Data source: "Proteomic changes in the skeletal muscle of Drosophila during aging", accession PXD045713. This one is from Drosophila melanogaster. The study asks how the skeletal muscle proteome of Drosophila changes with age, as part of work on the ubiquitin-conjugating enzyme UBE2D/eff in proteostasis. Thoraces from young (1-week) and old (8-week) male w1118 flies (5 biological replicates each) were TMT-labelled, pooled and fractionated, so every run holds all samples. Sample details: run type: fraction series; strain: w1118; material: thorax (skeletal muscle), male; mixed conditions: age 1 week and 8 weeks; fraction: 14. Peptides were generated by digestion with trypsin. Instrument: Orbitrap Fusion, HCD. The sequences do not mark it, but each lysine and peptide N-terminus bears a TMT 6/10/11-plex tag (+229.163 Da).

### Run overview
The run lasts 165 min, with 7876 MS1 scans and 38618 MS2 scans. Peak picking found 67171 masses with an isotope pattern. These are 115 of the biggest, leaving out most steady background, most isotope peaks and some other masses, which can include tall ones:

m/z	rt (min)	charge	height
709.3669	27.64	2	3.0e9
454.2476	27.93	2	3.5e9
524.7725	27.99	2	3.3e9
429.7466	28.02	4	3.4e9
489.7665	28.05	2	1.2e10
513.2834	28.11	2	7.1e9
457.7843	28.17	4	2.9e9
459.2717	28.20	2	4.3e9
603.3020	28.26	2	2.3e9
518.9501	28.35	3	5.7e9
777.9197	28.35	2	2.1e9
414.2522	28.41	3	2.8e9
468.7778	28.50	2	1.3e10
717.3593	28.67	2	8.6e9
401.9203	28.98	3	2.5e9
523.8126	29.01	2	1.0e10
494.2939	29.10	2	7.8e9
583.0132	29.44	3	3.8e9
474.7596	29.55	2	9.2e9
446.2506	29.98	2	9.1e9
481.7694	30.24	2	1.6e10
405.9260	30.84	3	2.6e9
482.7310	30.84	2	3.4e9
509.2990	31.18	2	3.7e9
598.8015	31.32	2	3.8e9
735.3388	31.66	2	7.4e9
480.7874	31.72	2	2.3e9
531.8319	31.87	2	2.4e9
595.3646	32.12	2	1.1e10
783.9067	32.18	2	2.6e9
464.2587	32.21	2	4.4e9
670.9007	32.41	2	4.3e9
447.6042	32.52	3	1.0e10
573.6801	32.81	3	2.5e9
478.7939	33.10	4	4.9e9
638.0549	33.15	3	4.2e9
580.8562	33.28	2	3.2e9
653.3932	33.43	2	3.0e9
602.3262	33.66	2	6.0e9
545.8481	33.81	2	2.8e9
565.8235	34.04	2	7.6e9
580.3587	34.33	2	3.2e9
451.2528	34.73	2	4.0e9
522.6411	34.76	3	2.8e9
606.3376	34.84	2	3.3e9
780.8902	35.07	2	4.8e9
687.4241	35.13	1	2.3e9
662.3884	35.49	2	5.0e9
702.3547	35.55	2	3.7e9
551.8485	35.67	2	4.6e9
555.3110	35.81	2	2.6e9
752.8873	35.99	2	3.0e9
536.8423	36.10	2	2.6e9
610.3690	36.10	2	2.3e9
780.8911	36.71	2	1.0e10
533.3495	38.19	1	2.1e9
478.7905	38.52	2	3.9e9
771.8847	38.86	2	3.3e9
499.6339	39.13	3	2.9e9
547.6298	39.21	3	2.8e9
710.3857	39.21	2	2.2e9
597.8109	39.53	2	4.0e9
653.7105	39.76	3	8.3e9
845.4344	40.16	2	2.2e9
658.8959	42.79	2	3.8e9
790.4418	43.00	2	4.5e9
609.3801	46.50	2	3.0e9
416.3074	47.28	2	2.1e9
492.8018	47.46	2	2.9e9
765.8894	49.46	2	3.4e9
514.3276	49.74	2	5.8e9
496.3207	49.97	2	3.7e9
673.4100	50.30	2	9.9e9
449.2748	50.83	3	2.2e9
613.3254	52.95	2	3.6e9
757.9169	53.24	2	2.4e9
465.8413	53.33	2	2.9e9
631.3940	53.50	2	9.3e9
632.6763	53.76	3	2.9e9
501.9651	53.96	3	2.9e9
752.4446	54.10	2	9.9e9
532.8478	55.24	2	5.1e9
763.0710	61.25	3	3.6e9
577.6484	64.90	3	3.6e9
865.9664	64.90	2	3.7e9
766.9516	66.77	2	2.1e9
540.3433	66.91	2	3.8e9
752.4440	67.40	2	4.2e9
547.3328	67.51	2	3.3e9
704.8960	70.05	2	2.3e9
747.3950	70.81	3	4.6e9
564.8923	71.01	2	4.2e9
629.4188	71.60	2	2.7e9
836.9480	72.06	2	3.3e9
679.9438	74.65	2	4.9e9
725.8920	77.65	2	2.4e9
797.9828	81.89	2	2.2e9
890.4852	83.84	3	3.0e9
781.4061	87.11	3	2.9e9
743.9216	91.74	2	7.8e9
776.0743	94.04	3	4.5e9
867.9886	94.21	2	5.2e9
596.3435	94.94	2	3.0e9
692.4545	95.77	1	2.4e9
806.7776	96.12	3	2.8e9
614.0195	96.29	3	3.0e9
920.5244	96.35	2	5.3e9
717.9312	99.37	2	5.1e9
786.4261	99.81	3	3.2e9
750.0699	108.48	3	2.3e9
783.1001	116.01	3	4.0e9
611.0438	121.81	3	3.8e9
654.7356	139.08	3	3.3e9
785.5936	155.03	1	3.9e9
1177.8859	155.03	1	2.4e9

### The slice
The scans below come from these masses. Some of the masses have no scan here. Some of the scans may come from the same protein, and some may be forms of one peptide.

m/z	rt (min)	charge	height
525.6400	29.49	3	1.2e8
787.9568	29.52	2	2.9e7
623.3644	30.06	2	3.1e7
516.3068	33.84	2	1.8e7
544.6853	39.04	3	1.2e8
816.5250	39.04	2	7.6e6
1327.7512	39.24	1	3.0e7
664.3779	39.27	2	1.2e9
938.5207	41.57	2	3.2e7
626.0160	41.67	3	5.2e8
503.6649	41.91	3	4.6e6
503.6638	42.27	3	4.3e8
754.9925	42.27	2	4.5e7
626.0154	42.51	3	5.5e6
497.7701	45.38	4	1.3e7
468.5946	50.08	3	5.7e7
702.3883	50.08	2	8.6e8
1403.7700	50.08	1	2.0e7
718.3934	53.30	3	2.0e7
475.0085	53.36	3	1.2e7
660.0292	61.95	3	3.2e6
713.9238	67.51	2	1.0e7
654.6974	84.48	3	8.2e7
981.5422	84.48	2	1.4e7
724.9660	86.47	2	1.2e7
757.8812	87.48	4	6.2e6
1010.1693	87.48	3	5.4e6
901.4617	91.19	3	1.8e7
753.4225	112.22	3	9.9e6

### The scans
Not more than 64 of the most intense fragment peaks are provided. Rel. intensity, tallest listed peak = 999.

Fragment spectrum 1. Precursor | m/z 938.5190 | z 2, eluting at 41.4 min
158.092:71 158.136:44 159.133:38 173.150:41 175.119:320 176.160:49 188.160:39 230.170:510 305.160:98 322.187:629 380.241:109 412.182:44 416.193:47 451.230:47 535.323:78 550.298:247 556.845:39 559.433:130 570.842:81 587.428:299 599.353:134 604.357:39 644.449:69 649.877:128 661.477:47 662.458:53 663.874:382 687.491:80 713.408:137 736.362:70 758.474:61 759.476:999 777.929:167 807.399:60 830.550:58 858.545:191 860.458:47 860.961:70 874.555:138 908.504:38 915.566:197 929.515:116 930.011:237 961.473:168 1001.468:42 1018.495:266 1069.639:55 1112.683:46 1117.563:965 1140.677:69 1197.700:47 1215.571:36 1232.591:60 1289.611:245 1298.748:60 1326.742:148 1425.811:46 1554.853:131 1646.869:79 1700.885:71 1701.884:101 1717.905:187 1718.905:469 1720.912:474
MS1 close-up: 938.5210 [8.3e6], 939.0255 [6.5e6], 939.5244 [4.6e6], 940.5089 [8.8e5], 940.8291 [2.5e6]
Leading candidate: KGDVGPGAGEVEFR
Chance of being right: 99%
Other candidates: nothing close
What each peak is: [(759.48, "b3"), (1117.56, "y11"), (322.19, "y2"), (230.17, "whole tag"), (663.87, "b10²⁺"), (175.12, "y1"), (587.43, "b1"), (1018.50, "y10"), (550.30, "y4"), (1289.61, "y13"), (930.01, "prec-NH3²⁺"), (915.57, "b5"), (858.55, "b4"), (961.47, "y9"), (777.93, "b12²⁺"), (1326.74, "b10"), (713.41, "b11²⁺"), (599.35, "b9²⁺"), (1554.85, "b12"), (559.43, "a1"), (929.52, "prec-H2O²⁺"), (305.16, "y2-NH3"), (570.84, "b8²⁺"), (535.32, "b7²⁺"), (158.09, "y1-NH3"), (736.36, "y6"), (644.45, "b2"), (1140.68, "b8"), (807.40, "y7"), (1232.59, "y12"), (1298.75, "a10"), (830.55, "a4"), (1069.64, "b7"), (1197.70, "b9"), (451.23, "y3"), (1112.68, "a8"), (1425.81, "b11"), (412.18, "internal PGAGE"), (1001.47, "y10-NH3"), (1215.57, "y12-NH3")]

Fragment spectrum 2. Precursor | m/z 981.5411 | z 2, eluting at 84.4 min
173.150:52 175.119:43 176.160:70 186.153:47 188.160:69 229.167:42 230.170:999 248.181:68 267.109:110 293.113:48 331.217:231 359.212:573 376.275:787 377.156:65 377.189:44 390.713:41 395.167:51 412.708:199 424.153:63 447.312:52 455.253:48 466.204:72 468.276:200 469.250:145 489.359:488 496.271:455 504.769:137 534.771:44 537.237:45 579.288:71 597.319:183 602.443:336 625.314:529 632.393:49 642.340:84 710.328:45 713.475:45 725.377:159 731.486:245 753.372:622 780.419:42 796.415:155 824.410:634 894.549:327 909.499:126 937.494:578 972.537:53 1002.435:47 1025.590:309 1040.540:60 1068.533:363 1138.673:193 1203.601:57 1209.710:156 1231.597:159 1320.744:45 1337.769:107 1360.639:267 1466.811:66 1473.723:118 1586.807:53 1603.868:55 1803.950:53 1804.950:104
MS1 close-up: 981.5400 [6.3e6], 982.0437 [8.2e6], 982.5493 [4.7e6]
Leading candidate: EHEQALMYEILK
Chance of being right: 99%
Other candidates: nothing close
What each peak is: [(230.17, "whole tag"), (376.28, "y1"), (824.41, "b5"), (753.37, "b4"), (937.49, "b6"), (359.21, "b1"), (625.31, "b3"), (489.36, "y2"), (496.27, "b2"), (1068.53, "b7"), (602.44, "y3"), (894.55, "y5"), (1025.59, "y6"), (1360.64, "b9"), (731.49, "y4"), (331.22, "a1"), (468.28, "a2"), (1138.67, "y7"), (597.32, "a3"), (725.38, "a4"), (1231.60, "b8"), (1209.71, "y8"), (796.42, "a5"), (469.25, "b6²⁺"), (909.50, "a6"), (1473.72, "b10"), (267.11, "internal HE"), (1337.77, "y9"), (466.20, "internal HEQA"), (1466.81, "y10"), (377.16, "internal HEQ-H2O"), (424.15, "internal MYE"), (1040.54, "a7"), (1203.60, "a8"), (1603.87, "y11"), (1586.81, "b11"), (972.54, "prec-H2O²⁺"), (395.17, "internal HEQ"), (293.11, "internal YE"), (537.24, "internal LMYE"), (1320.74, "y9-NH3"), (713.48, "y4-H2O"), (534.77, "b7²⁺")]

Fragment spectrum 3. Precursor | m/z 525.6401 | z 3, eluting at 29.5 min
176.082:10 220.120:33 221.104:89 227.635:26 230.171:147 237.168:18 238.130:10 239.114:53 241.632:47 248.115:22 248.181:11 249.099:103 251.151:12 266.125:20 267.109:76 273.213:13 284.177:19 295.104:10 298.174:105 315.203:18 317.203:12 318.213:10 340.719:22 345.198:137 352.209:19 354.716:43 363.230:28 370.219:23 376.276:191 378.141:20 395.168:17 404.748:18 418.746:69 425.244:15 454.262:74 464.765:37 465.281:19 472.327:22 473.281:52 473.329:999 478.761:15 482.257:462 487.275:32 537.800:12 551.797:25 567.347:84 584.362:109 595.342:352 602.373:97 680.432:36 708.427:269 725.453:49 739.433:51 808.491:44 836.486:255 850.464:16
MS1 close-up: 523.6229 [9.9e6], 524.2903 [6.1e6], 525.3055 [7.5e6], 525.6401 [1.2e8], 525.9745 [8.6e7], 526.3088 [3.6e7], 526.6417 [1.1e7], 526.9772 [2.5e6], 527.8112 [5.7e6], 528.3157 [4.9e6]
Leading candidate: DHLLQHEPK
Chance of being right: 99%
Other candidates: nothing close
What each peak is: [(473.33, "y2"), (482.26, "b2"), (595.34, "b3"), (708.43, "b4"), (836.49, "b5"), (376.28, "y1"), (230.17, "whole tag"), (345.20, "b1"), (584.36, "y3-H2O"), (298.17, "b3²⁺"), (249.10, "internal HE-H2O"), (602.37, "y3"), (567.35, "a3"), (267.11, "internal HE"), (454.26, "a2"), (418.75, "b5²⁺"), (239.11, "internal HE-CO"), (739.43, "y4"), (241.63, "b2²⁺"), (808.49, "a5"), (354.72, "b4²⁺"), (680.43, "a4"), (487.28, "b6²⁺"), (551.80, "b7²⁺"), (370.22, "y4²⁺"), (266.13, "internal QH"), (237.17, "y2²⁺"), (395.17, "internal QHE"), (850.46, "y5-NH3"), (425.24, "y5-H2O²⁺"), (478.76, "b6-NH3²⁺"), (251.15, "internal HL"), (317.20, "a1"), (238.13, "internal QH-CO")]

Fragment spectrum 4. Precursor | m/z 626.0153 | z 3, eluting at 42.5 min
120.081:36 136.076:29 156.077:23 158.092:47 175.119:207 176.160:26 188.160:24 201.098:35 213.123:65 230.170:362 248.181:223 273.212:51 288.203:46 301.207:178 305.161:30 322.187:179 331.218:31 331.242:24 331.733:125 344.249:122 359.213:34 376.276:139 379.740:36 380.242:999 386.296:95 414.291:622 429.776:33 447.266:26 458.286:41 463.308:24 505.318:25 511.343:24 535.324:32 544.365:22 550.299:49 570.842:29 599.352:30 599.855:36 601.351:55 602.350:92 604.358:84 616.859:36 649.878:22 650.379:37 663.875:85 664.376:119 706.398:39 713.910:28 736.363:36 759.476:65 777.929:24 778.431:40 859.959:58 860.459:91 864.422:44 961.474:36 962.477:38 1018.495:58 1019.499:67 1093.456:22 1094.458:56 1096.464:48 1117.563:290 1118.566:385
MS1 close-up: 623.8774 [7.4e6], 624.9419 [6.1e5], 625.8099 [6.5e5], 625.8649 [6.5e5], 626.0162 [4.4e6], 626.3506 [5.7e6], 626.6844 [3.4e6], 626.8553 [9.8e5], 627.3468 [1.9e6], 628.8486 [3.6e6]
The same neutral mass as scan 1, at another charge. Recurring here: that scan's b12²⁺, y1, y2, y4, y6, y9, y10 and y11.
Leading candidate: KGDVGPGAGEVEFR
Chance of being right: 99%
Other candidates: nothing close
What each peak is: [(380.24, "b3²⁺"), (1118.57, "y11 isotope"), (230.17, "whole tag"), (1117.56, "y11"), (175.12, "y1"), (322.19, "y2"), (664.38, "b10²⁺ isotope"), (663.88, "b10²⁺"), (1019.50, "y10 isotope"), (759.48, "b3"), (1018.50, "y10"), (550.30, "y4"), (158.09, "y1-NH3"), (864.42, "y8"), (458.29, "b5²⁺"), (778.43, "b12²⁺ isotope"), (962.48, "y9 isotope"), (599.86, "b9²⁺ isotope"), (736.36, "y6"), (961.47, "y9"), (120.08, "F immonium"), (429.78, "b4²⁺"), (535.32, "b7²⁺"), (305.16, "y2-NH3"), (599.35, "b9²⁺"), (570.84, "b8²⁺"), (777.93, "b12²⁺")]

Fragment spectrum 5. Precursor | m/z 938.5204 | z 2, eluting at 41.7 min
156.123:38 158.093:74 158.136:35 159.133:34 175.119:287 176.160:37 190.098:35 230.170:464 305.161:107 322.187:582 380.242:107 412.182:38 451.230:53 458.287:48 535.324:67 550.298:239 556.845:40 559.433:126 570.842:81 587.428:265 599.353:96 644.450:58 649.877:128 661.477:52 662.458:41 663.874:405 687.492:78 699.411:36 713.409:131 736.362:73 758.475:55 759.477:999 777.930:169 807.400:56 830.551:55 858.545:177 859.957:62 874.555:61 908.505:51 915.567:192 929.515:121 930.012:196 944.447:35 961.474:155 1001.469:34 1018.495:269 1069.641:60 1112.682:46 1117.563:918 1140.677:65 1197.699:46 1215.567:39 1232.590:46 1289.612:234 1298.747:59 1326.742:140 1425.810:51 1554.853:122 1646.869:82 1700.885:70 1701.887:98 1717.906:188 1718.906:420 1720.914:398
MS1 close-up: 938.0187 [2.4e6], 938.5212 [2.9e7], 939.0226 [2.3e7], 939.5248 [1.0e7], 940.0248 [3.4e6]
Same neutral mass as scan 4, at another charge. Recurring here: scan 4's b12²⁺, y1, y2, y4, y6, y9, y10 and y11.
Leading candidate: KGDVGPGAGEVEFR
Chance of being right: 99%
Other candidates: nothing close
What each peak is: [(759.48, "b3"), (1117.56, "y11"), (322.19, "y2"), (230.17, "whole tag"), (663.87, "b10²⁺"), (175.12, "y1"), (1018.50, "y10"), (587.43, "b1"), (550.30, "y4"), (1289.61, "y13"), (930.01, "prec-NH3²⁺"), (915.57, "b5"), (858.55, "b4"), (777.93, "b12²⁺"), (961.47, "y9"), (1326.74, "b10"), (713.41, "b11²⁺"), (559.43, "a1"), (1554.85, "b12"), (929.52, "prec-H2O²⁺"), (305.16, "y2-NH3"), (599.35, "b9²⁺"), (570.84, "b8²⁺"), (158.09, "y1-NH3"), (736.36, "y6"), (535.32, "b7²⁺"), (1140.68, "b8"), (1069.64, "b7"), (1298.75, "a10"), (644.45, "b2"), (807.40, "y7"), (830.55, "a4"), (451.23, "y3"), (1425.81, "b11"), (1112.68, "a8"), (1232.59, "y12"), (1197.70, "b9"), (1215.57, "y12-NH3"), (412.18, "internal PGAGE"), (944.45, "y9-NH3"), (1001.47, "y10-NH3")]

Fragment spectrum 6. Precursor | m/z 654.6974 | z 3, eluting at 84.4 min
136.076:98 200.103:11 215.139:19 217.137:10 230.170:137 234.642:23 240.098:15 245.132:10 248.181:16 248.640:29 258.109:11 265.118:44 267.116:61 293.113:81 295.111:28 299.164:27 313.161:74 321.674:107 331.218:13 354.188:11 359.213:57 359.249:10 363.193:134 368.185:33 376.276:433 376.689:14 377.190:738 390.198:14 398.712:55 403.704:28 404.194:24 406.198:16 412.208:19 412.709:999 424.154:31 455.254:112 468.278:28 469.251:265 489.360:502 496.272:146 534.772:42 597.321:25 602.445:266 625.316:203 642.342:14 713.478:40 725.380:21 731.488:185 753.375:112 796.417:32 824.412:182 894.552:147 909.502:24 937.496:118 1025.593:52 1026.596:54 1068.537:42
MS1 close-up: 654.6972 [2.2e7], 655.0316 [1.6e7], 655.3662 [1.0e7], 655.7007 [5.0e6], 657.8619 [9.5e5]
The same neutral mass as scan 2, in a different charge state and at about the same time. Recurring here: that scan's b7, b7²⁺, y1, y2, y3, y4, y5 and y6.
Leading candidate: EHEQALMYEILK
Chance of being right: 99%
Other candidates: nothing close
What each peak is: [(412.71, "b5²⁺"), (377.19, "b4²⁺"), (489.36, "y2"), (376.28, "y1"), (602.45, "y3"), (469.25, "b6²⁺"), (625.32, "b3"), (731.49, "y4"), (824.41, "b5"), (894.55, "y5"), (496.27, "b2"), (230.17, "whole tag"), (937.50, "b6"), (753.38, "b4"), (136.08, "Y immonium"), (293.11, "internal YE"), (313.16, "b3²⁺"), (267.12, "internal MY-CO"), (359.21, "b1"), (1026.60, "y6 isotope"), (1025.59, "y6"), (265.12, "internal YE-CO"), (534.77, "b7²⁺"), (1068.54, "b7"), (713.48, "y4-H2O"), (368.19, "b4-H2O²⁺"), (796.42, "a5"), (424.15, "internal MYE"), (248.64, "b2²⁺"), (403.70, "b5-H2O²⁺"), (295.11, "internal MY"), (468.28, "a2"), (597.32, "a3"), (909.50, "a6"), (404.19, "b5-NH3²⁺"), (725.38, "a4"), (406.20, "internal YEI"), (240.10, "internal EQ-H2O"), (331.22, "a1"), (200.10, "internal QA"), (258.11, "internal EQ"), (217.14, "internal LM-CO"), (359.25, "y1-NH3"), (245.13, "internal LM")]

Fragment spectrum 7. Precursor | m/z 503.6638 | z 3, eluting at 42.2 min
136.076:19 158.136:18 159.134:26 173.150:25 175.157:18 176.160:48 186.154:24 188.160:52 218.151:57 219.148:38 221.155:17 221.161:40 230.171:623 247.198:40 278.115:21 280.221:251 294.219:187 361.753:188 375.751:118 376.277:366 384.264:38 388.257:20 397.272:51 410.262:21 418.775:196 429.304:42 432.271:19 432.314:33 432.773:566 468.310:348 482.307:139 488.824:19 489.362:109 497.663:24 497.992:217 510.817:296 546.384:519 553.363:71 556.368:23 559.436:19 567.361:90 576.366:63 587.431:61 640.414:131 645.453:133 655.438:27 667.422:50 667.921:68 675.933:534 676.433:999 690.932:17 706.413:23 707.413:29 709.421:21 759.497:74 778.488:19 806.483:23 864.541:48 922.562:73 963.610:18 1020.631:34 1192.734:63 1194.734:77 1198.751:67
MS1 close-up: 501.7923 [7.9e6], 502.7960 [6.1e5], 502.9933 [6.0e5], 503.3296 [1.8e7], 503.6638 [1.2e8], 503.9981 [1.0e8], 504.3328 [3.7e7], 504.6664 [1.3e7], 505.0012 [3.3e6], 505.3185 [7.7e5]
Leading candidate: KYNVGIK
Chance of being right: 99%
Other candidates: nothing close
What each peak is: [(230.17, "whole tag"), (432.77, "b3²⁺"), (546.38, "y3"), (376.28, "y1"), (510.82, "b5²⁺"), (497.99, "prec-NH3³⁺"), (294.22, "b1²⁺"), (482.31, "b4²⁺"), (645.45, "y4"), (375.75, "b2²⁺"), (489.36, "y2"), (567.36, "b6²⁺"), (759.50, "y5"), (922.56, "y6"), (587.43, "b1"), (864.54, "b3"), (1020.63, "b5"), (497.66, "prec-H2O³⁺"), (278.12, "internal YN"), (136.08, "Y immonium"), (559.44, "a1"), (963.61, "b4")]

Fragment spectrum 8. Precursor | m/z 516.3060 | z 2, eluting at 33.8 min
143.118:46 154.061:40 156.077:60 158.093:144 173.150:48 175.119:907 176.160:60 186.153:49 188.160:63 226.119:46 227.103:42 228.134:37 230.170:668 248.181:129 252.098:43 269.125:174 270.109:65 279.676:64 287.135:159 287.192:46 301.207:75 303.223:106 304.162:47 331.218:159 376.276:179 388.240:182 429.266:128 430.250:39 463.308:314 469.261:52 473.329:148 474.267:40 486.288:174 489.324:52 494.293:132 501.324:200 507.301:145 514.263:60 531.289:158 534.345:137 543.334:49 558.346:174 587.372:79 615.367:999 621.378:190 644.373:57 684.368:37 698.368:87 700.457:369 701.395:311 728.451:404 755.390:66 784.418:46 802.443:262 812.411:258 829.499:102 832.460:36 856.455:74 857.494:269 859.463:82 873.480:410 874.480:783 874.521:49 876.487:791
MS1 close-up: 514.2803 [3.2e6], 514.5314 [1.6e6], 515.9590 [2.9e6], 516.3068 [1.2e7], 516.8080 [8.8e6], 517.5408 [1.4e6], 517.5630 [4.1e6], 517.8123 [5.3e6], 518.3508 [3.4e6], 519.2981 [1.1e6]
Leading candidate: TGIGGIER
Chance of being right: 99%
Other candidates: nothing close
What each peak is: [(615.37, "b5"), (175.12, "y1"), (230.17, "whole tag"), (728.45, "b6"), (700.46, "a6"), (701.40, "y7"), (857.49, "b7"), (501.32, "b3"), (388.24, "b2"), (558.35, "b4"), (287.14, "y2-NH3"), (331.22, "b1"), (531.29, "y5"), (473.33, "a3"), (507.30, "prec-H2O²⁺"), (158.09, "y1-NH3"), (303.22, "a1"), (829.50, "a7"), (587.37, "a5"), (514.26, "y5-NH3"), (644.37, "y6"), (304.16, "y2"), (474.27, "y4"), (228.13, "internal GIG"), (684.37, "y7-NH3")]

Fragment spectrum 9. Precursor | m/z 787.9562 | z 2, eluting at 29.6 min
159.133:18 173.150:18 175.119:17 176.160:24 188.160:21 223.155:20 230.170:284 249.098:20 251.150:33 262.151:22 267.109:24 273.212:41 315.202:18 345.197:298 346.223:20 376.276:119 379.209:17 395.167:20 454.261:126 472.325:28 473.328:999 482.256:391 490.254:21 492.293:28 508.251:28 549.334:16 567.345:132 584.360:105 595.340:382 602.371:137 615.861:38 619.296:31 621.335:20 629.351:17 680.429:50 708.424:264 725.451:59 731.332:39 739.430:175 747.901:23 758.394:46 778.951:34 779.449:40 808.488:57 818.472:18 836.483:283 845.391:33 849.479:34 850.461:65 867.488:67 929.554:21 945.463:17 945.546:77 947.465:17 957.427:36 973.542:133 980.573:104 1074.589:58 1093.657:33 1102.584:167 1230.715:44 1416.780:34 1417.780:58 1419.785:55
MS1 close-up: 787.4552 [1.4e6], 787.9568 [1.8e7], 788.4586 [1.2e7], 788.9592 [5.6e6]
The same neutral mass as scan 3, at another charge and at about the same time. The peaks in common include scan 3's b2, b3, b4, b5, y1, y2, y3 and y4.
Leading candidate: DHLLQHEPK
Chance of being right: 99%
Other candidates: nothing close
What each peak is: [(473.33, "y2"), (482.26, "b2"), (595.34, "b3"), (345.20, "b1"), (230.17, "whole tag"), (836.48, "b5"), (708.42, "b4"), (739.43, "y4"), (1102.58, "b7"), (602.37, "y3"), (973.54, "b6"), (567.35, "a3"), (454.26, "a2"), (376.28, "y1"), (584.36, "y3-H2O"), (980.57, "y6"), (945.55, "a6"), (867.49, "y5"), (850.46, "y5-NH3"), (1074.59, "a7"), (808.49, "a5"), (680.43, "a4"), (1230.72, "y8"), (779.45, "prec-NH3²⁺"), (615.86, "y8²⁺"), (778.95, "prec-H2O²⁺"), (849.48, "y5-H2O"), (1093.66, "y7"), (251.15, "internal HL"), (492.29, "internal HLLQ"), (508.25, "internal LQHE"), (267.11, "internal HE"), (249.10, "internal HE-H2O"), (223.16, "internal HL-CO"), (395.17, "internal QHE"), (818.47, "b5-H2O"), (379.21, "internal LQH")]
Probably co-isolated: MEEPEPNEESR [z=2] - y1 175.12, y2 262.15, b2 490.25, b3 619.30, y6 731.33, b5 845.39, y8 957.43

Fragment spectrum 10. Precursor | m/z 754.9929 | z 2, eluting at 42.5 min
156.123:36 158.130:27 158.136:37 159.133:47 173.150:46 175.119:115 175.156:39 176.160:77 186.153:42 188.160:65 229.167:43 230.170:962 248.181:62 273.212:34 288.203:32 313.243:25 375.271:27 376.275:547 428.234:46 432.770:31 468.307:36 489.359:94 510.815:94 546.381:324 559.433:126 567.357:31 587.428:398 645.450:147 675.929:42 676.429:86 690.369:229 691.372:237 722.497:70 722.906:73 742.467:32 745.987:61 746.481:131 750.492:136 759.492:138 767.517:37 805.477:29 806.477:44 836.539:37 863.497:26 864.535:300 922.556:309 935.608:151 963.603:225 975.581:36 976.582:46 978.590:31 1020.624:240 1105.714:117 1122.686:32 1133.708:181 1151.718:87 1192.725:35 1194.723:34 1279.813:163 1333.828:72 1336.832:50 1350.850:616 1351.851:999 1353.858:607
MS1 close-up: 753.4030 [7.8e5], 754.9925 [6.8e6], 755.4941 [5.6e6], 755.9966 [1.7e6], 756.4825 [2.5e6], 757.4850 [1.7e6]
The same neutral mass as scan 7, at another charge and at about the same time. The peaks in common include scan 7's b5²⁺, b6²⁺, y1, y2, y3, y4, y5 and y6.
Leading candidate: KYNVGIK
Chance of being right: 99%
Other candidates: nothing close
What each peak is: [(230.17, "whole tag"), (376.28, "y1"), (587.43, "b1"), (546.38, "y3"), (922.56, "y6"), (864.54, "b3"), (1020.62, "b5"), (963.60, "b4"), (1133.71, "b6"), (935.61, "a4"), (645.45, "y4"), (759.49, "y5"), (750.49, "b2"), (746.48, "prec-NH3²⁺"), (559.43, "a1"), (1105.71, "a6"), (510.82, "b5²⁺"), (489.36, "y2"), (722.50, "a2"), (745.99, "prec-H2O²⁺"), (836.54, "a3"), (742.47, "y5-NH3"), (567.36, "b6²⁺")]

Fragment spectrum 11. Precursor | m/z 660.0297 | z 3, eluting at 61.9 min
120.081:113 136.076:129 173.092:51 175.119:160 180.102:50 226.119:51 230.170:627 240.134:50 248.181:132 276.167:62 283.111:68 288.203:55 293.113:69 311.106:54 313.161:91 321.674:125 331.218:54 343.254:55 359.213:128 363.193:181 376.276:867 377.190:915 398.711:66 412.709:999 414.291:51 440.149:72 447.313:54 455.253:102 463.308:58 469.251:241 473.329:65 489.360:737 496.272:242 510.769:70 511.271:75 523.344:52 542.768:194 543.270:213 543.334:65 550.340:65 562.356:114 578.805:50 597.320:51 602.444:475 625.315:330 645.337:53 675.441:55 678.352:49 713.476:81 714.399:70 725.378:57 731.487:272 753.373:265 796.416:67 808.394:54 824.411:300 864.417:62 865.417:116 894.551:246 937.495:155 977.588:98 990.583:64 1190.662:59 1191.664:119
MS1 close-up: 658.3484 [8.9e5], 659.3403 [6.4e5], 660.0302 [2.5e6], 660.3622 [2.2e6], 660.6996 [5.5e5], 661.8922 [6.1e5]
Compared with scan 6, the neutral mass is about 16.00 Da heavier. Shared peaks include scan 6's b5²⁺, b6, b6²⁺, y1, y2, y3, y4 and y5. Shifted by that mass, divided by the ion's charge: scan 6's b7²⁺ to 542.77.
Leading candidate: EHEQALM(ox)YEILK
Chance of being right: 99%
Other candidates: nothing close
What each peak is: [(412.71, "b5²⁺"), (377.19, "b4²⁺"), (376.28, "y1"), (489.36, "y2"), (230.17, "whole tag"), (602.44, "y3"), (625.32, "b3"), (824.41, "b5"), (731.49, "y4"), (753.37, "b4"), (894.55, "y5"), (496.27, "b2"), (469.25, "b6²⁺"), (543.27, "b7²⁺ isotope"), (542.77, "b7²⁺"), (937.50, "b6"), (136.08, "Y immonium"), (359.21, "b1"), (977.59, "y6-CH4SO"), (313.16, "b3²⁺"), (713.48, "y4-H2O"), (440.15, "internal M(ox)YE"), (293.11, "internal YE"), (283.11, "internal M(ox)Y-CO"), (796.42, "a5"), (725.38, "a4"), (311.11, "internal M(ox)Y"), (331.22, "a1"), (597.32, "a3")]

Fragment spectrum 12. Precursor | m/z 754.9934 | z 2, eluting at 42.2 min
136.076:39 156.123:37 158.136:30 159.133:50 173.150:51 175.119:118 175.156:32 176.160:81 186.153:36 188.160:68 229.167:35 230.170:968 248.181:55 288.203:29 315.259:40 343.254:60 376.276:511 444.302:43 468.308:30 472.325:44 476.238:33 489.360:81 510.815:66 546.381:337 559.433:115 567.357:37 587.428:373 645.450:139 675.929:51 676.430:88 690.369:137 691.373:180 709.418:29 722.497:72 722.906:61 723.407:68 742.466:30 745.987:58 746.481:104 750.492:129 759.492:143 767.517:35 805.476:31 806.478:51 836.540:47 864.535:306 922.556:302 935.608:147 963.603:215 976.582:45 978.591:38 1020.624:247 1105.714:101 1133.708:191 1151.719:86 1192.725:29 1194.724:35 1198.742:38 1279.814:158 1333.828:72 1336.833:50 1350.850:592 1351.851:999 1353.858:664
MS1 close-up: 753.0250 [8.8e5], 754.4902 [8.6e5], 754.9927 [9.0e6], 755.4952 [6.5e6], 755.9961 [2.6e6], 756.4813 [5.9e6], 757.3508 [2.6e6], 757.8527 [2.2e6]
Same precursor as scan 10 and at about the same time. Recurring here: scan 10's b6, b6²⁺, y1, y2, y3, y4, y5 and y6.
Leading candidate: KYNVGIK
Chance of being right: 99%
Other candidates: nothing close
What each peak is: [(230.17, "whole tag"), (376.28, "y1"), (587.43, "b1"), (546.38, "y3"), (864.54, "b3"), (922.56, "y6"), (1020.62, "b5"), (963.60, "b4"), (1133.71, "b6"), (935.61, "a4"), (759.49, "y5"), (645.45, "y4"), (750.49, "b2"), (559.43, "a1"), (746.48, "prec-NH3²⁺"), (1105.71, "a6"), (489.36, "y2"), (722.50, "a2"), (510.82, "b5²⁺"), (745.99, "prec-H2O²⁺"), (836.54, "a3"), (136.08, "Y immonium"), (567.36, "b6²⁺"), (742.47, "y5-NH3")]

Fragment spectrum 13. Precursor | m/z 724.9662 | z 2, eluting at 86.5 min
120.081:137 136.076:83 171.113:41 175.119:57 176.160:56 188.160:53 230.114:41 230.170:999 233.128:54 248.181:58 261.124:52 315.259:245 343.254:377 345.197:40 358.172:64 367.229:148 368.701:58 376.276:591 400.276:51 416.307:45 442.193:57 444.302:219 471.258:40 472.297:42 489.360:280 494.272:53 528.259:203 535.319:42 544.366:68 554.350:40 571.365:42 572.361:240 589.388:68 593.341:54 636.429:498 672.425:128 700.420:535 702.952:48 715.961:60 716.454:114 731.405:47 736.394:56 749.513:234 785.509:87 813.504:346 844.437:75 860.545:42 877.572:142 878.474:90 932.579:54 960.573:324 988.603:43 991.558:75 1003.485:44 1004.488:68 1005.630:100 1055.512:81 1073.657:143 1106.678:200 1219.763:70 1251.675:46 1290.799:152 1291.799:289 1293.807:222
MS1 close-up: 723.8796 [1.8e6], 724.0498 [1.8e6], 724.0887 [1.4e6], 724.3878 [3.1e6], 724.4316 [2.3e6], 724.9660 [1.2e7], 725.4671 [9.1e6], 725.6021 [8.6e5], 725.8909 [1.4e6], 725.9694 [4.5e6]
Leading candidate: LTQQIFIK
Chance of being right: 99%
Other candidates: nothing close
What each peak is: [(230.17, "whole tag"), (376.28, "y1"), (700.42, "b4"), (636.43, "y3"), (343.25, "b1"), (813.50, "b5"), (960.57, "b6"), (489.36, "y2"), (315.26, "a1"), (572.36, "b3"), (749.51, "y4"), (444.30, "b2"), (1106.68, "y7"), (1073.66, "b7"), (877.57, "y5"), (120.08, "F immonium"), (672.43, "a4"), (716.45, "prec-NH3²⁺"), (1005.63, "y6"), (785.51, "a5"), (544.37, "a3"), (358.17, "internal TQQ"), (715.96, "prec-H2O²⁺"), (932.58, "a6"), (416.31, "a2"), (988.60, "y6-NH3"), (860.55, "y5-NH3"), (230.11, "internal TQ"), (471.26, "internal TQQI"), (554.35, "b3-H2O")]

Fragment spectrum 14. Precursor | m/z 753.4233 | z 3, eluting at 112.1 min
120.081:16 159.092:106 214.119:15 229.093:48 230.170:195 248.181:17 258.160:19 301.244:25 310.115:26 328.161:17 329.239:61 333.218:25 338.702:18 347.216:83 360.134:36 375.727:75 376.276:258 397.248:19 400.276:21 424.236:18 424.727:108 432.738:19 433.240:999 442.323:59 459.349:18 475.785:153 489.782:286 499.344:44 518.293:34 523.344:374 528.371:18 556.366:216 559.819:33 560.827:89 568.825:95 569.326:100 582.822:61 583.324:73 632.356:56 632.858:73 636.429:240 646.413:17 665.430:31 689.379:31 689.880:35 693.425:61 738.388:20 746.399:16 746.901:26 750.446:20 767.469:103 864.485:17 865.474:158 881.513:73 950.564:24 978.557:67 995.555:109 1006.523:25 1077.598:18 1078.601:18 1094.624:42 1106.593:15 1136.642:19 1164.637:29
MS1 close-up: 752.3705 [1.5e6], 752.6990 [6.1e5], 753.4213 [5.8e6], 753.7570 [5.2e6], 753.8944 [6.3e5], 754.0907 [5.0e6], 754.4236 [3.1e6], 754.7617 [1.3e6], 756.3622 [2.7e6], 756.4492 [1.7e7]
Leading candidate: VLNHGDLWVNNMLFK
Chance of being right: 99%
Other candidates: nothing close
What each peak is: [(433.24, "b6²⁺"), (523.34, "y2"), (489.78, "b7²⁺"), (376.28, "y1"), (636.43, "y3"), (556.37, "b3"), (230.17, "whole tag"), (865.47, "b6"), (995.56, "y6"), (424.73, "b6-NH3²⁺"), (159.09, "W immonium"), (767.47, "y4"), (347.22, "b4²⁺"), (375.73, "b5²⁺"), (632.86, "b9²⁺ isotope"), (881.51, "y5"), (583.32, "b8²⁺ isotope"), (978.56, "b7"), (693.43, "b4"), (582.82, "b8²⁺"), (329.24, "b1"), (442.32, "b2"), (632.36, "b9²⁺"), (229.09, "internal NN"), (1094.62, "y7"), (360.13, "internal NNM"), (689.88, "b10²⁺ isotope"), (665.43, "a4"), (689.38, "b10²⁺"), (1164.64, "b8"), (310.12, "internal HGD"), (746.90, "b11²⁺ isotope"), (301.24, "a1"), (950.56, "a7"), (750.45, "b5"), (1136.64, "a8"), (424.24, "b6-H2O²⁺"), (528.37, "a3"), (1078.60, "y7-NH3 isotope"), (1077.60, "y7-NH3"), (338.70, "b4-NH3²⁺"), (328.16, "internal VNN"), (864.49, "y5-NH3"), (746.40, "b11²⁺"), (120.08, "F immonium"), (214.12, "internal VN")]

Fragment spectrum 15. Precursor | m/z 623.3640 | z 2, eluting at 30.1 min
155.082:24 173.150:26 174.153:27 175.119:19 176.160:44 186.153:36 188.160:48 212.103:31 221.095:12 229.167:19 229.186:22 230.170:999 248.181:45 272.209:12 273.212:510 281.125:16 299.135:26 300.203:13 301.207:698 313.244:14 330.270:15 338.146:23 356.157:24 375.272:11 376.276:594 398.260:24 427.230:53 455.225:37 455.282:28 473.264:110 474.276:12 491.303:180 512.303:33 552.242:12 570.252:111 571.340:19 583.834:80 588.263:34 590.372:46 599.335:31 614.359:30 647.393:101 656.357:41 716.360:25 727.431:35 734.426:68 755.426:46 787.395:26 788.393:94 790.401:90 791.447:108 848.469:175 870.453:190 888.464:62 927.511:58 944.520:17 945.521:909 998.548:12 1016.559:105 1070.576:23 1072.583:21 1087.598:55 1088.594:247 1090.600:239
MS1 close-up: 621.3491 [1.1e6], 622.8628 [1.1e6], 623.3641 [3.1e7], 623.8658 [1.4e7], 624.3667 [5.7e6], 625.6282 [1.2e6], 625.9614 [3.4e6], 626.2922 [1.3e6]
Leading candidate: APGGSGVDK
Chance of being right: 99%
Other candidates: nothing close
What each peak is: [(230.17, "whole tag"), (945.52, "y8"), (301.21, "b1"), (376.28, "y1"), (273.21, "a1"), (870.45, "b8"), (491.30, "y2"), (848.47, "y7"), (473.26, "y8²⁺"), (791.45, "y6"), (647.39, "y4"), (734.43, "y5"), (927.51, "y8-H2O"), (755.43, "b7"), (590.37, "y3"), (656.36, "b6"), (455.23, "internal PGGSGV"), (727.43, "a7"), (512.30, "b4"), (212.10, "internal PGG"), (599.34, "b5"), (614.36, "prec-H2O²⁺"), (455.28, "b3"), (299.14, "internal PGGS"), (398.26, "b2"), (356.16, "internal PGGSG"), (155.08, "internal PG"), (571.34, "a5"), (474.28, "y2-NH3")]

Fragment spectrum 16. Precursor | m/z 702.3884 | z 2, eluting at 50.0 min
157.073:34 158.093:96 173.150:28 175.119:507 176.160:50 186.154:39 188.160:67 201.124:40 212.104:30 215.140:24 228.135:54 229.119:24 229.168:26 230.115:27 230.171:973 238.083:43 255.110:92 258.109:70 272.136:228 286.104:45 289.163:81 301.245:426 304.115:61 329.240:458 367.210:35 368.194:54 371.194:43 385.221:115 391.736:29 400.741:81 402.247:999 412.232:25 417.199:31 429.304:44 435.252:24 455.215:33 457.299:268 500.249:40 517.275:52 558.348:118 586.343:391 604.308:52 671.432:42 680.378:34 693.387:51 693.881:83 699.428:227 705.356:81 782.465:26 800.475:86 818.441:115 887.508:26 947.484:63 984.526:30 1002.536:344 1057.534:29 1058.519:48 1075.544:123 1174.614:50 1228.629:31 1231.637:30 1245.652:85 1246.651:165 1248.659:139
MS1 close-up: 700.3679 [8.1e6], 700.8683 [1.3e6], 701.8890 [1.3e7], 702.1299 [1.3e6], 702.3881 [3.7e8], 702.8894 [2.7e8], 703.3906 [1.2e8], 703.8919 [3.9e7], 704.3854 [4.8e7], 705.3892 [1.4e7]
Leading candidate: VQELTSDLNR
Chance of being right: 99%
Other candidates: nothing close
What each peak is: [(402.25, "y3"), (230.17, "whole tag"), (175.12, "y1"), (329.24, "b1"), (301.25, "a1"), (586.34, "b3"), (1002.54, "b7"), (457.30, "b2"), (272.14, "y2-NH3"), (699.43, "b4"), (1075.54, "y9"), (558.35, "a3"), (818.44, "y7"), (385.22, "y3-NH3"), (158.09, "y1-NH3"), (800.48, "b5"), (693.88, "prec-NH3²⁺"), (705.36, "y6"), (289.16, "y2"), (258.11, "internal QE"), (947.48, "y8"), (304.12, "internal TSD"), (228.14, "internal LN"), (517.28, "y4"), (604.31, "y5"), (693.39, "prec-H2O²⁺"), (1058.52, "y9-NH3"), (286.10, "internal TSD-H2O"), (429.30, "a2"), (371.19, "internal QEL"), (671.43, "a4"), (500.25, "y4-NH3"), (201.12, "internal DL-CO"), (417.20, "internal LTSD"), (984.53, "b7-H2O"), (1057.53, "y9-H2O"), (230.12, "internal QE-CO"), (782.47, "b5-H2O"), (887.51, "b6"), (215.14, "internal LT"), (229.12, "internal DL")]

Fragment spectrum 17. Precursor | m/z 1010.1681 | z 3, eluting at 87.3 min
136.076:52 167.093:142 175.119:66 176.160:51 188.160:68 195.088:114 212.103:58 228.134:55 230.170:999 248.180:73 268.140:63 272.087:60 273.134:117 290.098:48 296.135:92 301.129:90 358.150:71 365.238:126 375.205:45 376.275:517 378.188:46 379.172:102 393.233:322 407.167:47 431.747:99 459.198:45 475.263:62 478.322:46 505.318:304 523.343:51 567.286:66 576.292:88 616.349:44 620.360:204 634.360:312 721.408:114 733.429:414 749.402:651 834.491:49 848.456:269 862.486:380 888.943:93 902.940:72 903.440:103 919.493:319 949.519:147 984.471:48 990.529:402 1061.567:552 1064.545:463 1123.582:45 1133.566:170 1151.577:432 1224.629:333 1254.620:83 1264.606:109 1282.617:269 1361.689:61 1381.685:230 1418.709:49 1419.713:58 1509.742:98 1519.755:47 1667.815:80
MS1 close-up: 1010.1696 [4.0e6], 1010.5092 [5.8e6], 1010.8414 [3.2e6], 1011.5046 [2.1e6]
Leading candidate: YLNELSDSMVQTGHYAAADVEEK
Chance of being right: 99%
Other candidates: nothing close
What each peak is: [(230.17, "whole tag"), (749.40, "b4"), (1061.57, "y8"), (376.28, "y1"), (1064.55, "b7"), (1151.58, "b8"), (733.43, "y4"), (990.53, "y7"), (862.49, "b5"), (1224.63, "y9"), (393.23, "b1"), (919.49, "y6"), (634.36, "y3"), (505.32, "y2"), (848.46, "y5"), (1282.62, "b9"), (1381.69, "b10"), (620.36, "b3"), (1133.57, "b8-H2O"), (949.52, "b6"), (167.09, "internal GH-CO"), (365.24, "a1"), (273.13, "internal HY-CO"), (721.41, "a4"), (195.09, "internal GH"), (1264.61, "b9-H2O"), (903.44, "b14²⁺ isotope"), (1509.74, "b11"), (296.14, "internal TGH"), (301.13, "internal HY"), (1254.62, "a9"), (1667.82, "b13"), (902.94, "b14²⁺"), (358.15, "internal GHY"), (1361.69, "y10"), (272.09, "internal SDS-H2O"), (1419.71, "y11 isotope"), (228.13, "internal LN"), (136.08, "Y immonium"), (834.49, "a5"), (1418.71, "y11"), (290.10, "internal SDS"), (984.47, "b15²⁺"), (1519.76, "y12"), (478.32, "a2"), (1123.58, "a8"), (459.20, "internal TGHY"), (616.35, "y3-H2O")]

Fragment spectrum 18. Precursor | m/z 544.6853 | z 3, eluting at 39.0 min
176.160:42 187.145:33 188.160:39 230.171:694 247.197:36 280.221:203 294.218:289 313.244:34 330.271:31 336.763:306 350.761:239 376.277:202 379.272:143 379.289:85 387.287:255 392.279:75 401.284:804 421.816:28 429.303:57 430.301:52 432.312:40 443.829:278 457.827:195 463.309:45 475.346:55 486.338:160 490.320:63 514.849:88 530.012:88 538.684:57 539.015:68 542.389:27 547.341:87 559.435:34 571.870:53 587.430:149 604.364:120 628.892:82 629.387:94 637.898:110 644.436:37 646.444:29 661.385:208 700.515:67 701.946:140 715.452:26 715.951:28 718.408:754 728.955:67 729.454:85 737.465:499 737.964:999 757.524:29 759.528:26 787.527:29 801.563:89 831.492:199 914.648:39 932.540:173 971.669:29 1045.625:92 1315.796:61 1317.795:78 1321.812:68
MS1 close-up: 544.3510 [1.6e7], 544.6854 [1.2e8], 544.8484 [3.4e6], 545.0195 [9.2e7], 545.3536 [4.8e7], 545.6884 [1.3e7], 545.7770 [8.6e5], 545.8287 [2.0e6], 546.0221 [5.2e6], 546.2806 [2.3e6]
Leading candidate: KITIGGGGNK
Chance of being right: 99%
Other candidates: nothing close
What each peak is: [(401.28, "b3²⁺"), (718.41, "y6"), (230.17, "whole tag"), (294.22, "b1²⁺"), (350.76, "b2²⁺"), (661.39, "y5"), (376.28, "y1"), (831.49, "y7"), (457.83, "b4²⁺"), (932.54, "y8"), (486.34, "b5²⁺"), (587.43, "b1"), (604.36, "y4"), (1045.63, "y9"), (801.56, "b3"), (514.85, "b6²⁺"), (547.34, "y3"), (628.89, "b9²⁺"), (392.28, "b3-H2O²⁺"), (539.02, "prec-NH3³⁺"), (700.52, "b2"), (490.32, "y2"), (538.68, "prec-H2O³⁺"), (571.87, "b8²⁺"), (914.65, "b4"), (559.44, "a1"), (971.67, "b5")]

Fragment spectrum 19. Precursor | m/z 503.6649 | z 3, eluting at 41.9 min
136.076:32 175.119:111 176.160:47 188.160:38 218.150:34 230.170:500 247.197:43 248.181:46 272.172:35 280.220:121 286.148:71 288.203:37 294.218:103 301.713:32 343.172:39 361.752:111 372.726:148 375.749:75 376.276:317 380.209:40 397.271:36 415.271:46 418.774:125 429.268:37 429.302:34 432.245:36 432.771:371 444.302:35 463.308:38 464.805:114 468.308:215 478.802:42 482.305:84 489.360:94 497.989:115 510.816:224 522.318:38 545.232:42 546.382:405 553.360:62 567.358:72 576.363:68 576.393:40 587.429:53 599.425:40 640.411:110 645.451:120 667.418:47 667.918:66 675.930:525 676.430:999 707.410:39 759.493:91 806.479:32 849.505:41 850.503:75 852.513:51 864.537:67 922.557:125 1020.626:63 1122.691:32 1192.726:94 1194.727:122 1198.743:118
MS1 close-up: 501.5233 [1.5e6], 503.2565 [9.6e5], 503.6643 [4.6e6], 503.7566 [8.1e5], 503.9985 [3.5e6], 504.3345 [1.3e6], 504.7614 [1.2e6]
The same neutral mass as scan 12, in a different charge state and at about the same time. Shared peaks include that scan's b5²⁺, b6²⁺, y1, y2, y3, y4, y5 and y6.
Leading candidate: KYNVGIK
Chance of being right: 99%
Other candidates: nothing close
What each peak is: [(230.17, "whole tag"), (546.38, "y3"), (432.77, "b3²⁺"), (376.28, "y1"), (510.82, "b5²⁺"), (922.56, "y6"), (645.45, "y4"), (497.99, "prec-NH3³⁺"), (294.22, "b1²⁺"), (489.36, "y2"), (759.49, "y5"), (482.31, "b4²⁺"), (375.75, "b2²⁺"), (567.36, "b6²⁺"), (864.54, "b3"), (1020.63, "b5"), (587.43, "b1"), (136.08, "Y immonium")]

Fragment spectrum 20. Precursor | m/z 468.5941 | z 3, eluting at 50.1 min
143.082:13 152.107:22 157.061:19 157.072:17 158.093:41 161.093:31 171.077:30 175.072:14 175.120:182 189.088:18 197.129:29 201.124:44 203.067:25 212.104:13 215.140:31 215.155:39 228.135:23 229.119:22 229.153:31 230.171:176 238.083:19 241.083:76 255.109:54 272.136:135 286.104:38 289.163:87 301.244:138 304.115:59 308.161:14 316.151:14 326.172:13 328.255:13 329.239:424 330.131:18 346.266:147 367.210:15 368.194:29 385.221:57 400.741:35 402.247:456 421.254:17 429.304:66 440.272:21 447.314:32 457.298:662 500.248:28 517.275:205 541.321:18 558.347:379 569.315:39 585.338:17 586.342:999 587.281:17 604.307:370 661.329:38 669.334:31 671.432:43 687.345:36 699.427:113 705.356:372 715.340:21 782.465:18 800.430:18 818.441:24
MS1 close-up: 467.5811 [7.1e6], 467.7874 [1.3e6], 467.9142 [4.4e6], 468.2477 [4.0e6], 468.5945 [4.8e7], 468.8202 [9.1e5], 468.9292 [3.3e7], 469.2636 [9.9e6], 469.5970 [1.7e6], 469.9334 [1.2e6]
Same neutral mass as scan 16, in a different charge state and at about the same time. The peaks in common include scan 16's b4, y1, y2, y3, y4, y5, y6 and y7.
Leading candidate: VQELTSDLNR
Chance of being right: 99%
Other candidates: nothing close
What each peak is: [(586.34, "b3"), (457.30, "b2"), (402.25, "y3"), (329.24, "b1"), (558.35, "a3"), (705.36, "y6"), (604.31, "y5"), (517.28, "y4"), (175.12, "y1"), (230.17, "whole tag"), (301.24, "a1"), (272.14, "y2-NH3"), (699.43, "b4"), (289.16, "y2"), (429.30, "a2"), (304.12, "internal TSD"), (385.22, "y3-NH3"), (201.12, "internal DL-CO"), (671.43, "a4"), (158.09, "y1-NH3"), (569.32, "b3-NH3"), (286.10, "internal TSD-H2O"), (687.35, "y6-H2O"), (161.09, "internal TS-CO"), (215.14, "internal LT"), (171.08, "internal TS-H2O"), (197.13, "internal LT-H2O"), (500.25, "y4-NH3"), (203.07, "internal SD"), (818.44, "y7"), (228.14, "internal LN"), (229.12, "internal DL"), (440.27, "b2-NH3"), (800.43, "y7-H2O"), (782.47, "b5-H2O"), (189.09, "internal TS"), (587.28, "y5-NH3"), (175.07, "internal SD-CO"), (316.15, "internal SDL")]

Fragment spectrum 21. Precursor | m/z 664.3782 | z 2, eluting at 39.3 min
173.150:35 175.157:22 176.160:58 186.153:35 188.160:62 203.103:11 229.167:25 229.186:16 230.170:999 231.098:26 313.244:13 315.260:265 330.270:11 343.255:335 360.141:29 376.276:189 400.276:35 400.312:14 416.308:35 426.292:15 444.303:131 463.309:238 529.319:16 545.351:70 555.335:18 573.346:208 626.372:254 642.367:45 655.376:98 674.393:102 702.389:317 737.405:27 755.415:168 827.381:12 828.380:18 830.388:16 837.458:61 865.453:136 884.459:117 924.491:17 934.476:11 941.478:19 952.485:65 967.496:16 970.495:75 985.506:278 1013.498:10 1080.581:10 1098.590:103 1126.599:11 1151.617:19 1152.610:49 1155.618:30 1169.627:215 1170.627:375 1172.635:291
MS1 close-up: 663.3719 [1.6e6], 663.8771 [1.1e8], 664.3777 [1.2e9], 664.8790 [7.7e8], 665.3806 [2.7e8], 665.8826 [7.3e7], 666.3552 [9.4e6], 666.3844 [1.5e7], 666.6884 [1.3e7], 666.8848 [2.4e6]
Leading candidate: LTEEYSK
Chance of being right: 99%
Other candidates: nothing close
What each peak is: [(230.17, "whole tag"), (343.26, "b1"), (702.39, "b4"), (985.51, "y6"), (315.26, "a1"), (626.37, "y3"), (463.31, "y2"), (573.35, "b3"), (376.28, "y1"), (755.42, "y4"), (865.45, "b5"), (444.30, "b2"), (884.46, "y5"), (674.39, "a4"), (655.38, "prec-H2O²⁺"), (545.35, "a3"), (952.49, "b6"), (837.46, "a5"), (416.31, "a2"), (360.14, "internal TEE"), (737.41, "y4-H2O"), (231.10, "internal TE"), (555.34, "b3-H2O"), (924.49, "a6"), (967.50, "y6-H2O"), (426.29, "b2-H2O"), (934.48, "b6-H2O"), (203.10, "internal TE-CO")]

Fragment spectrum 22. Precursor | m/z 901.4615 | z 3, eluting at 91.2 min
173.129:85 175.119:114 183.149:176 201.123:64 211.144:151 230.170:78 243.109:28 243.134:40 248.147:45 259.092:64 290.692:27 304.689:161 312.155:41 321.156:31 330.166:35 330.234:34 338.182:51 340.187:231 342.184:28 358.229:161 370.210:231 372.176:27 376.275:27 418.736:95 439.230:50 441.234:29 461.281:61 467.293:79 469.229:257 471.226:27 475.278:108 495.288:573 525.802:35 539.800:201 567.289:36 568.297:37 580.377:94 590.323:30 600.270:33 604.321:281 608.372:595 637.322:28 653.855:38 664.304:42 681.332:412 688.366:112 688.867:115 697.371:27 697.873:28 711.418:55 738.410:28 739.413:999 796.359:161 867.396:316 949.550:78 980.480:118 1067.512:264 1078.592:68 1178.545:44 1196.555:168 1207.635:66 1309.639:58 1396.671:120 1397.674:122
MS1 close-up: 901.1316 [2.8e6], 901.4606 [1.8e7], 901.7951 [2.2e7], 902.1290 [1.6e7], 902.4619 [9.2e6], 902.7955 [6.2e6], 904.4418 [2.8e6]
Leading candidate: QHIMPLEEVSLESIADNQTYR
Chance of being right: 99%
Other candidates: nothing close
What each peak is: [(739.41, "b4"), (608.37, "b3"), (495.29, "b2"), (681.33, "y5"), (867.40, "y7"), (604.32, "b8²⁺"), (1067.51, "y9"), (469.23, "internal PLEE"), (340.19, "internal PLE"), (370.21, "b4²⁺"), (539.80, "b7²⁺"), (183.15, "internal PL-CO"), (1196.56, "y10"), (796.36, "y6"), (358.23, "b1"), (304.69, "b3²⁺"), (211.14, "internal PL"), (1397.67, "y12 isotope"), (1396.67, "y12"), (980.48, "y8"), (688.87, "b10-H2O²⁺ isotope"), (175.12, "y1"), (688.37, "b10-H2O²⁺"), (475.28, "b6²⁺"), (418.74, "b5²⁺"), (580.38, "a3"), (173.13, "internal SL-CO"), (467.29, "a2"), (949.55, "b6"), (230.17, "whole tag"), (1078.59, "b7"), (1207.64, "b8"), (201.12, "internal SL"), (259.09, "internal EE"), (1309.64, "y11"), (711.42, "a4"), (338.18, "y2"), (439.23, "y3"), (248.15, "b2²⁺"), (1178.55, "y10-H2O"), (664.30, "y5-NH3"), (312.16, "internal SLE-H2O"), (243.13, "internal LE"), (653.86, "b9²⁺"), (568.30, "internal PLEEV"), (567.29, "y4"), (330.17, "internal SLE"), (330.23, "a1"), (321.16, "y2-NH3"), (243.11, "internal NQ"), (697.87, "b10²⁺ isotope"), (342.18, "internal IMP"), (372.18, "internal LEE"), (471.23, "internal MPLE"), (697.37, "b10²⁺")]

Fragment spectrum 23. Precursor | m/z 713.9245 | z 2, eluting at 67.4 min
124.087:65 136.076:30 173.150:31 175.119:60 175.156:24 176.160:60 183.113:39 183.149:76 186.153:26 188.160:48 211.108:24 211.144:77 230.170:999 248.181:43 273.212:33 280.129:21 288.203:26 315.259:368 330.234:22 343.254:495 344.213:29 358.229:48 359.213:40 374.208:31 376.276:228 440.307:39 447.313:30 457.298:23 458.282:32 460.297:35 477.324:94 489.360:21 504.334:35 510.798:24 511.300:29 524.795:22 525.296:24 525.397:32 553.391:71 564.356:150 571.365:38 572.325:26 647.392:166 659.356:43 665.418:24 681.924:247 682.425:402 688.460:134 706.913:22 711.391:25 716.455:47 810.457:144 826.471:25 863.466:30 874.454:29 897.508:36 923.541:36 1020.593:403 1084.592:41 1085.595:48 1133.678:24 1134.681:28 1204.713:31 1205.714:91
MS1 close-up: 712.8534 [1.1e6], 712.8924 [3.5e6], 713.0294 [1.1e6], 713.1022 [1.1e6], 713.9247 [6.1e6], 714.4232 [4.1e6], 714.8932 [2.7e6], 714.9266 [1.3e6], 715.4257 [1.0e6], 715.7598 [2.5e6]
Leading candidate: LPLYM(ox)STK
Chance of being right: 99%
Other candidates: nothing close
What each peak is: [(230.17, "whole tag"), (343.25, "b1"), (1020.59, "y7-CH4SO"), (682.43, "prec-CH4SO²⁺ isotope"), (315.26, "a1"), (681.92, "prec-CH4SO²⁺"), (376.28, "y1"), (647.39, "y4-CH4SO"), (564.36, "y3"), (810.46, "y5-CH4SO"), (688.46, "a4"), (477.32, "y2"), (553.39, "b3"), (1085.60, "y7 isotope"), (716.46, "b4"), (1084.59, "y7"), (440.31, "b2"), (923.54, "y6-CH4SO"), (460.30, "y2-NH3"), (525.40, "a3"), (374.21, "internal PLY"), (136.08, "Y immonium"), (874.45, "y5"), (711.39, "y4")]

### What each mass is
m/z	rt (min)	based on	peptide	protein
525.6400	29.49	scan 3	DHLLQHEPK	GH08048p (Q9V9W4)
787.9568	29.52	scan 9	DHLLQHEPK	GH08048p (Q9V9W4)
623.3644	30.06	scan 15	APGGSGVDK	RpS10b
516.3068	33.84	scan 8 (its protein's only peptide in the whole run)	TGIGGIER	Vps36 (rests on one peptide)
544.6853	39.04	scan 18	KITIGGGGNK	Endoplasmic reticulum transmembrane protein (Q9W0M4)
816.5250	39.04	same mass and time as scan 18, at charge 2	KITIGGGGNK	Endoplasmic reticulum transmembrane protein (Q9W0M4)
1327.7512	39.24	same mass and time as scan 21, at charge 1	LTEEYSK	Endoplasmic reticulum transmembrane protein (Q9W0M4)
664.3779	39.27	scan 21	LTEEYSK	Endoplasmic reticulum transmembrane protein (Q9W0M4)
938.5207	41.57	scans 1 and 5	KGDVGPGAGEVEFR	RpS10b
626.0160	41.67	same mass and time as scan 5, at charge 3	KGDVGPGAGEVEFR	RpS10b
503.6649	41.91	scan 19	KYNVGIK	Idh
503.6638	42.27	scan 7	KYNVGIK	Idh
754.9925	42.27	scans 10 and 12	KYNVGIK	Idh
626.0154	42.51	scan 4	KGDVGPGAGEVEFR	RpS10b
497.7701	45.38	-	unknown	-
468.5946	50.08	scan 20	VQELTSDLNR	Endoplasmic reticulum transmembrane protein (Q9W0M4)
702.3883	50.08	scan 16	VQELTSDLNR	Endoplasmic reticulum transmembrane protein (Q9W0M4)
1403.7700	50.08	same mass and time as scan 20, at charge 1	VQELTSDLNR	Endoplasmic reticulum transmembrane protein (Q9W0M4)
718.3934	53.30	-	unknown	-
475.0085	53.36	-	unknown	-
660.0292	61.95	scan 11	EHEQALM(ox)YEILK	GH08048p (Q9V9W4)
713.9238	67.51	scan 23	LPLYM(ox)STK	Idh
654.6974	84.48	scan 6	EHEQALMYEILK	GH08048p (Q9V9W4)
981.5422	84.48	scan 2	EHEQALMYEILK	GH08048p (Q9V9W4)
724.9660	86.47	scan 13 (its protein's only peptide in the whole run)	LTQQIFIK	Sec10 (rests on one peptide)
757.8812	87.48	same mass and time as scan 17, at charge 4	YLNELSDSMVQTGHYAAADVEEK	kst
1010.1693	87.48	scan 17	YLNELSDSMVQTGHYAAADVEEK	kst
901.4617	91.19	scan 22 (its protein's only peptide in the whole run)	QHIMPLEEVSLESIADNQTYR	rush (rests on one peptide)
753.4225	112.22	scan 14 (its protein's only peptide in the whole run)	VLNHGDLWVNNMLFK	Uncharacterized protein, isoform A (Q9VMF1) (rests on one peptide)

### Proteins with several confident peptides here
- Scans 1, 4, 5 and 15: 2 peptides of Small ribosomal subunit protein eS10B (RpS10b, Q9VWG3). These scans cover residues 129-151 of its 160 residues.
- Scans 2, 3, 6, 9 and 11: 2 peptides of GH08048p (Dmel\CG1774, Q9V9W4). These scans cover residues 86-94 and 279-290 of its 472 residues.
- Scans 7, 10, 12, 19 and 23: 2 peptides of Isocitrate dehydrogenase [NADP] (Idh, B7Z0E0). These scans cover residues 129-135 and 266-273 of its 479 residues.
- Scans 16, 18, 20 and 21: 3 peptides of Endoplasmic reticulum transmembrane protein (Dmel\CG13887, Q9W0M4). These scans cover residues 176-185, 207-213 and 217-226 of its 228 residues.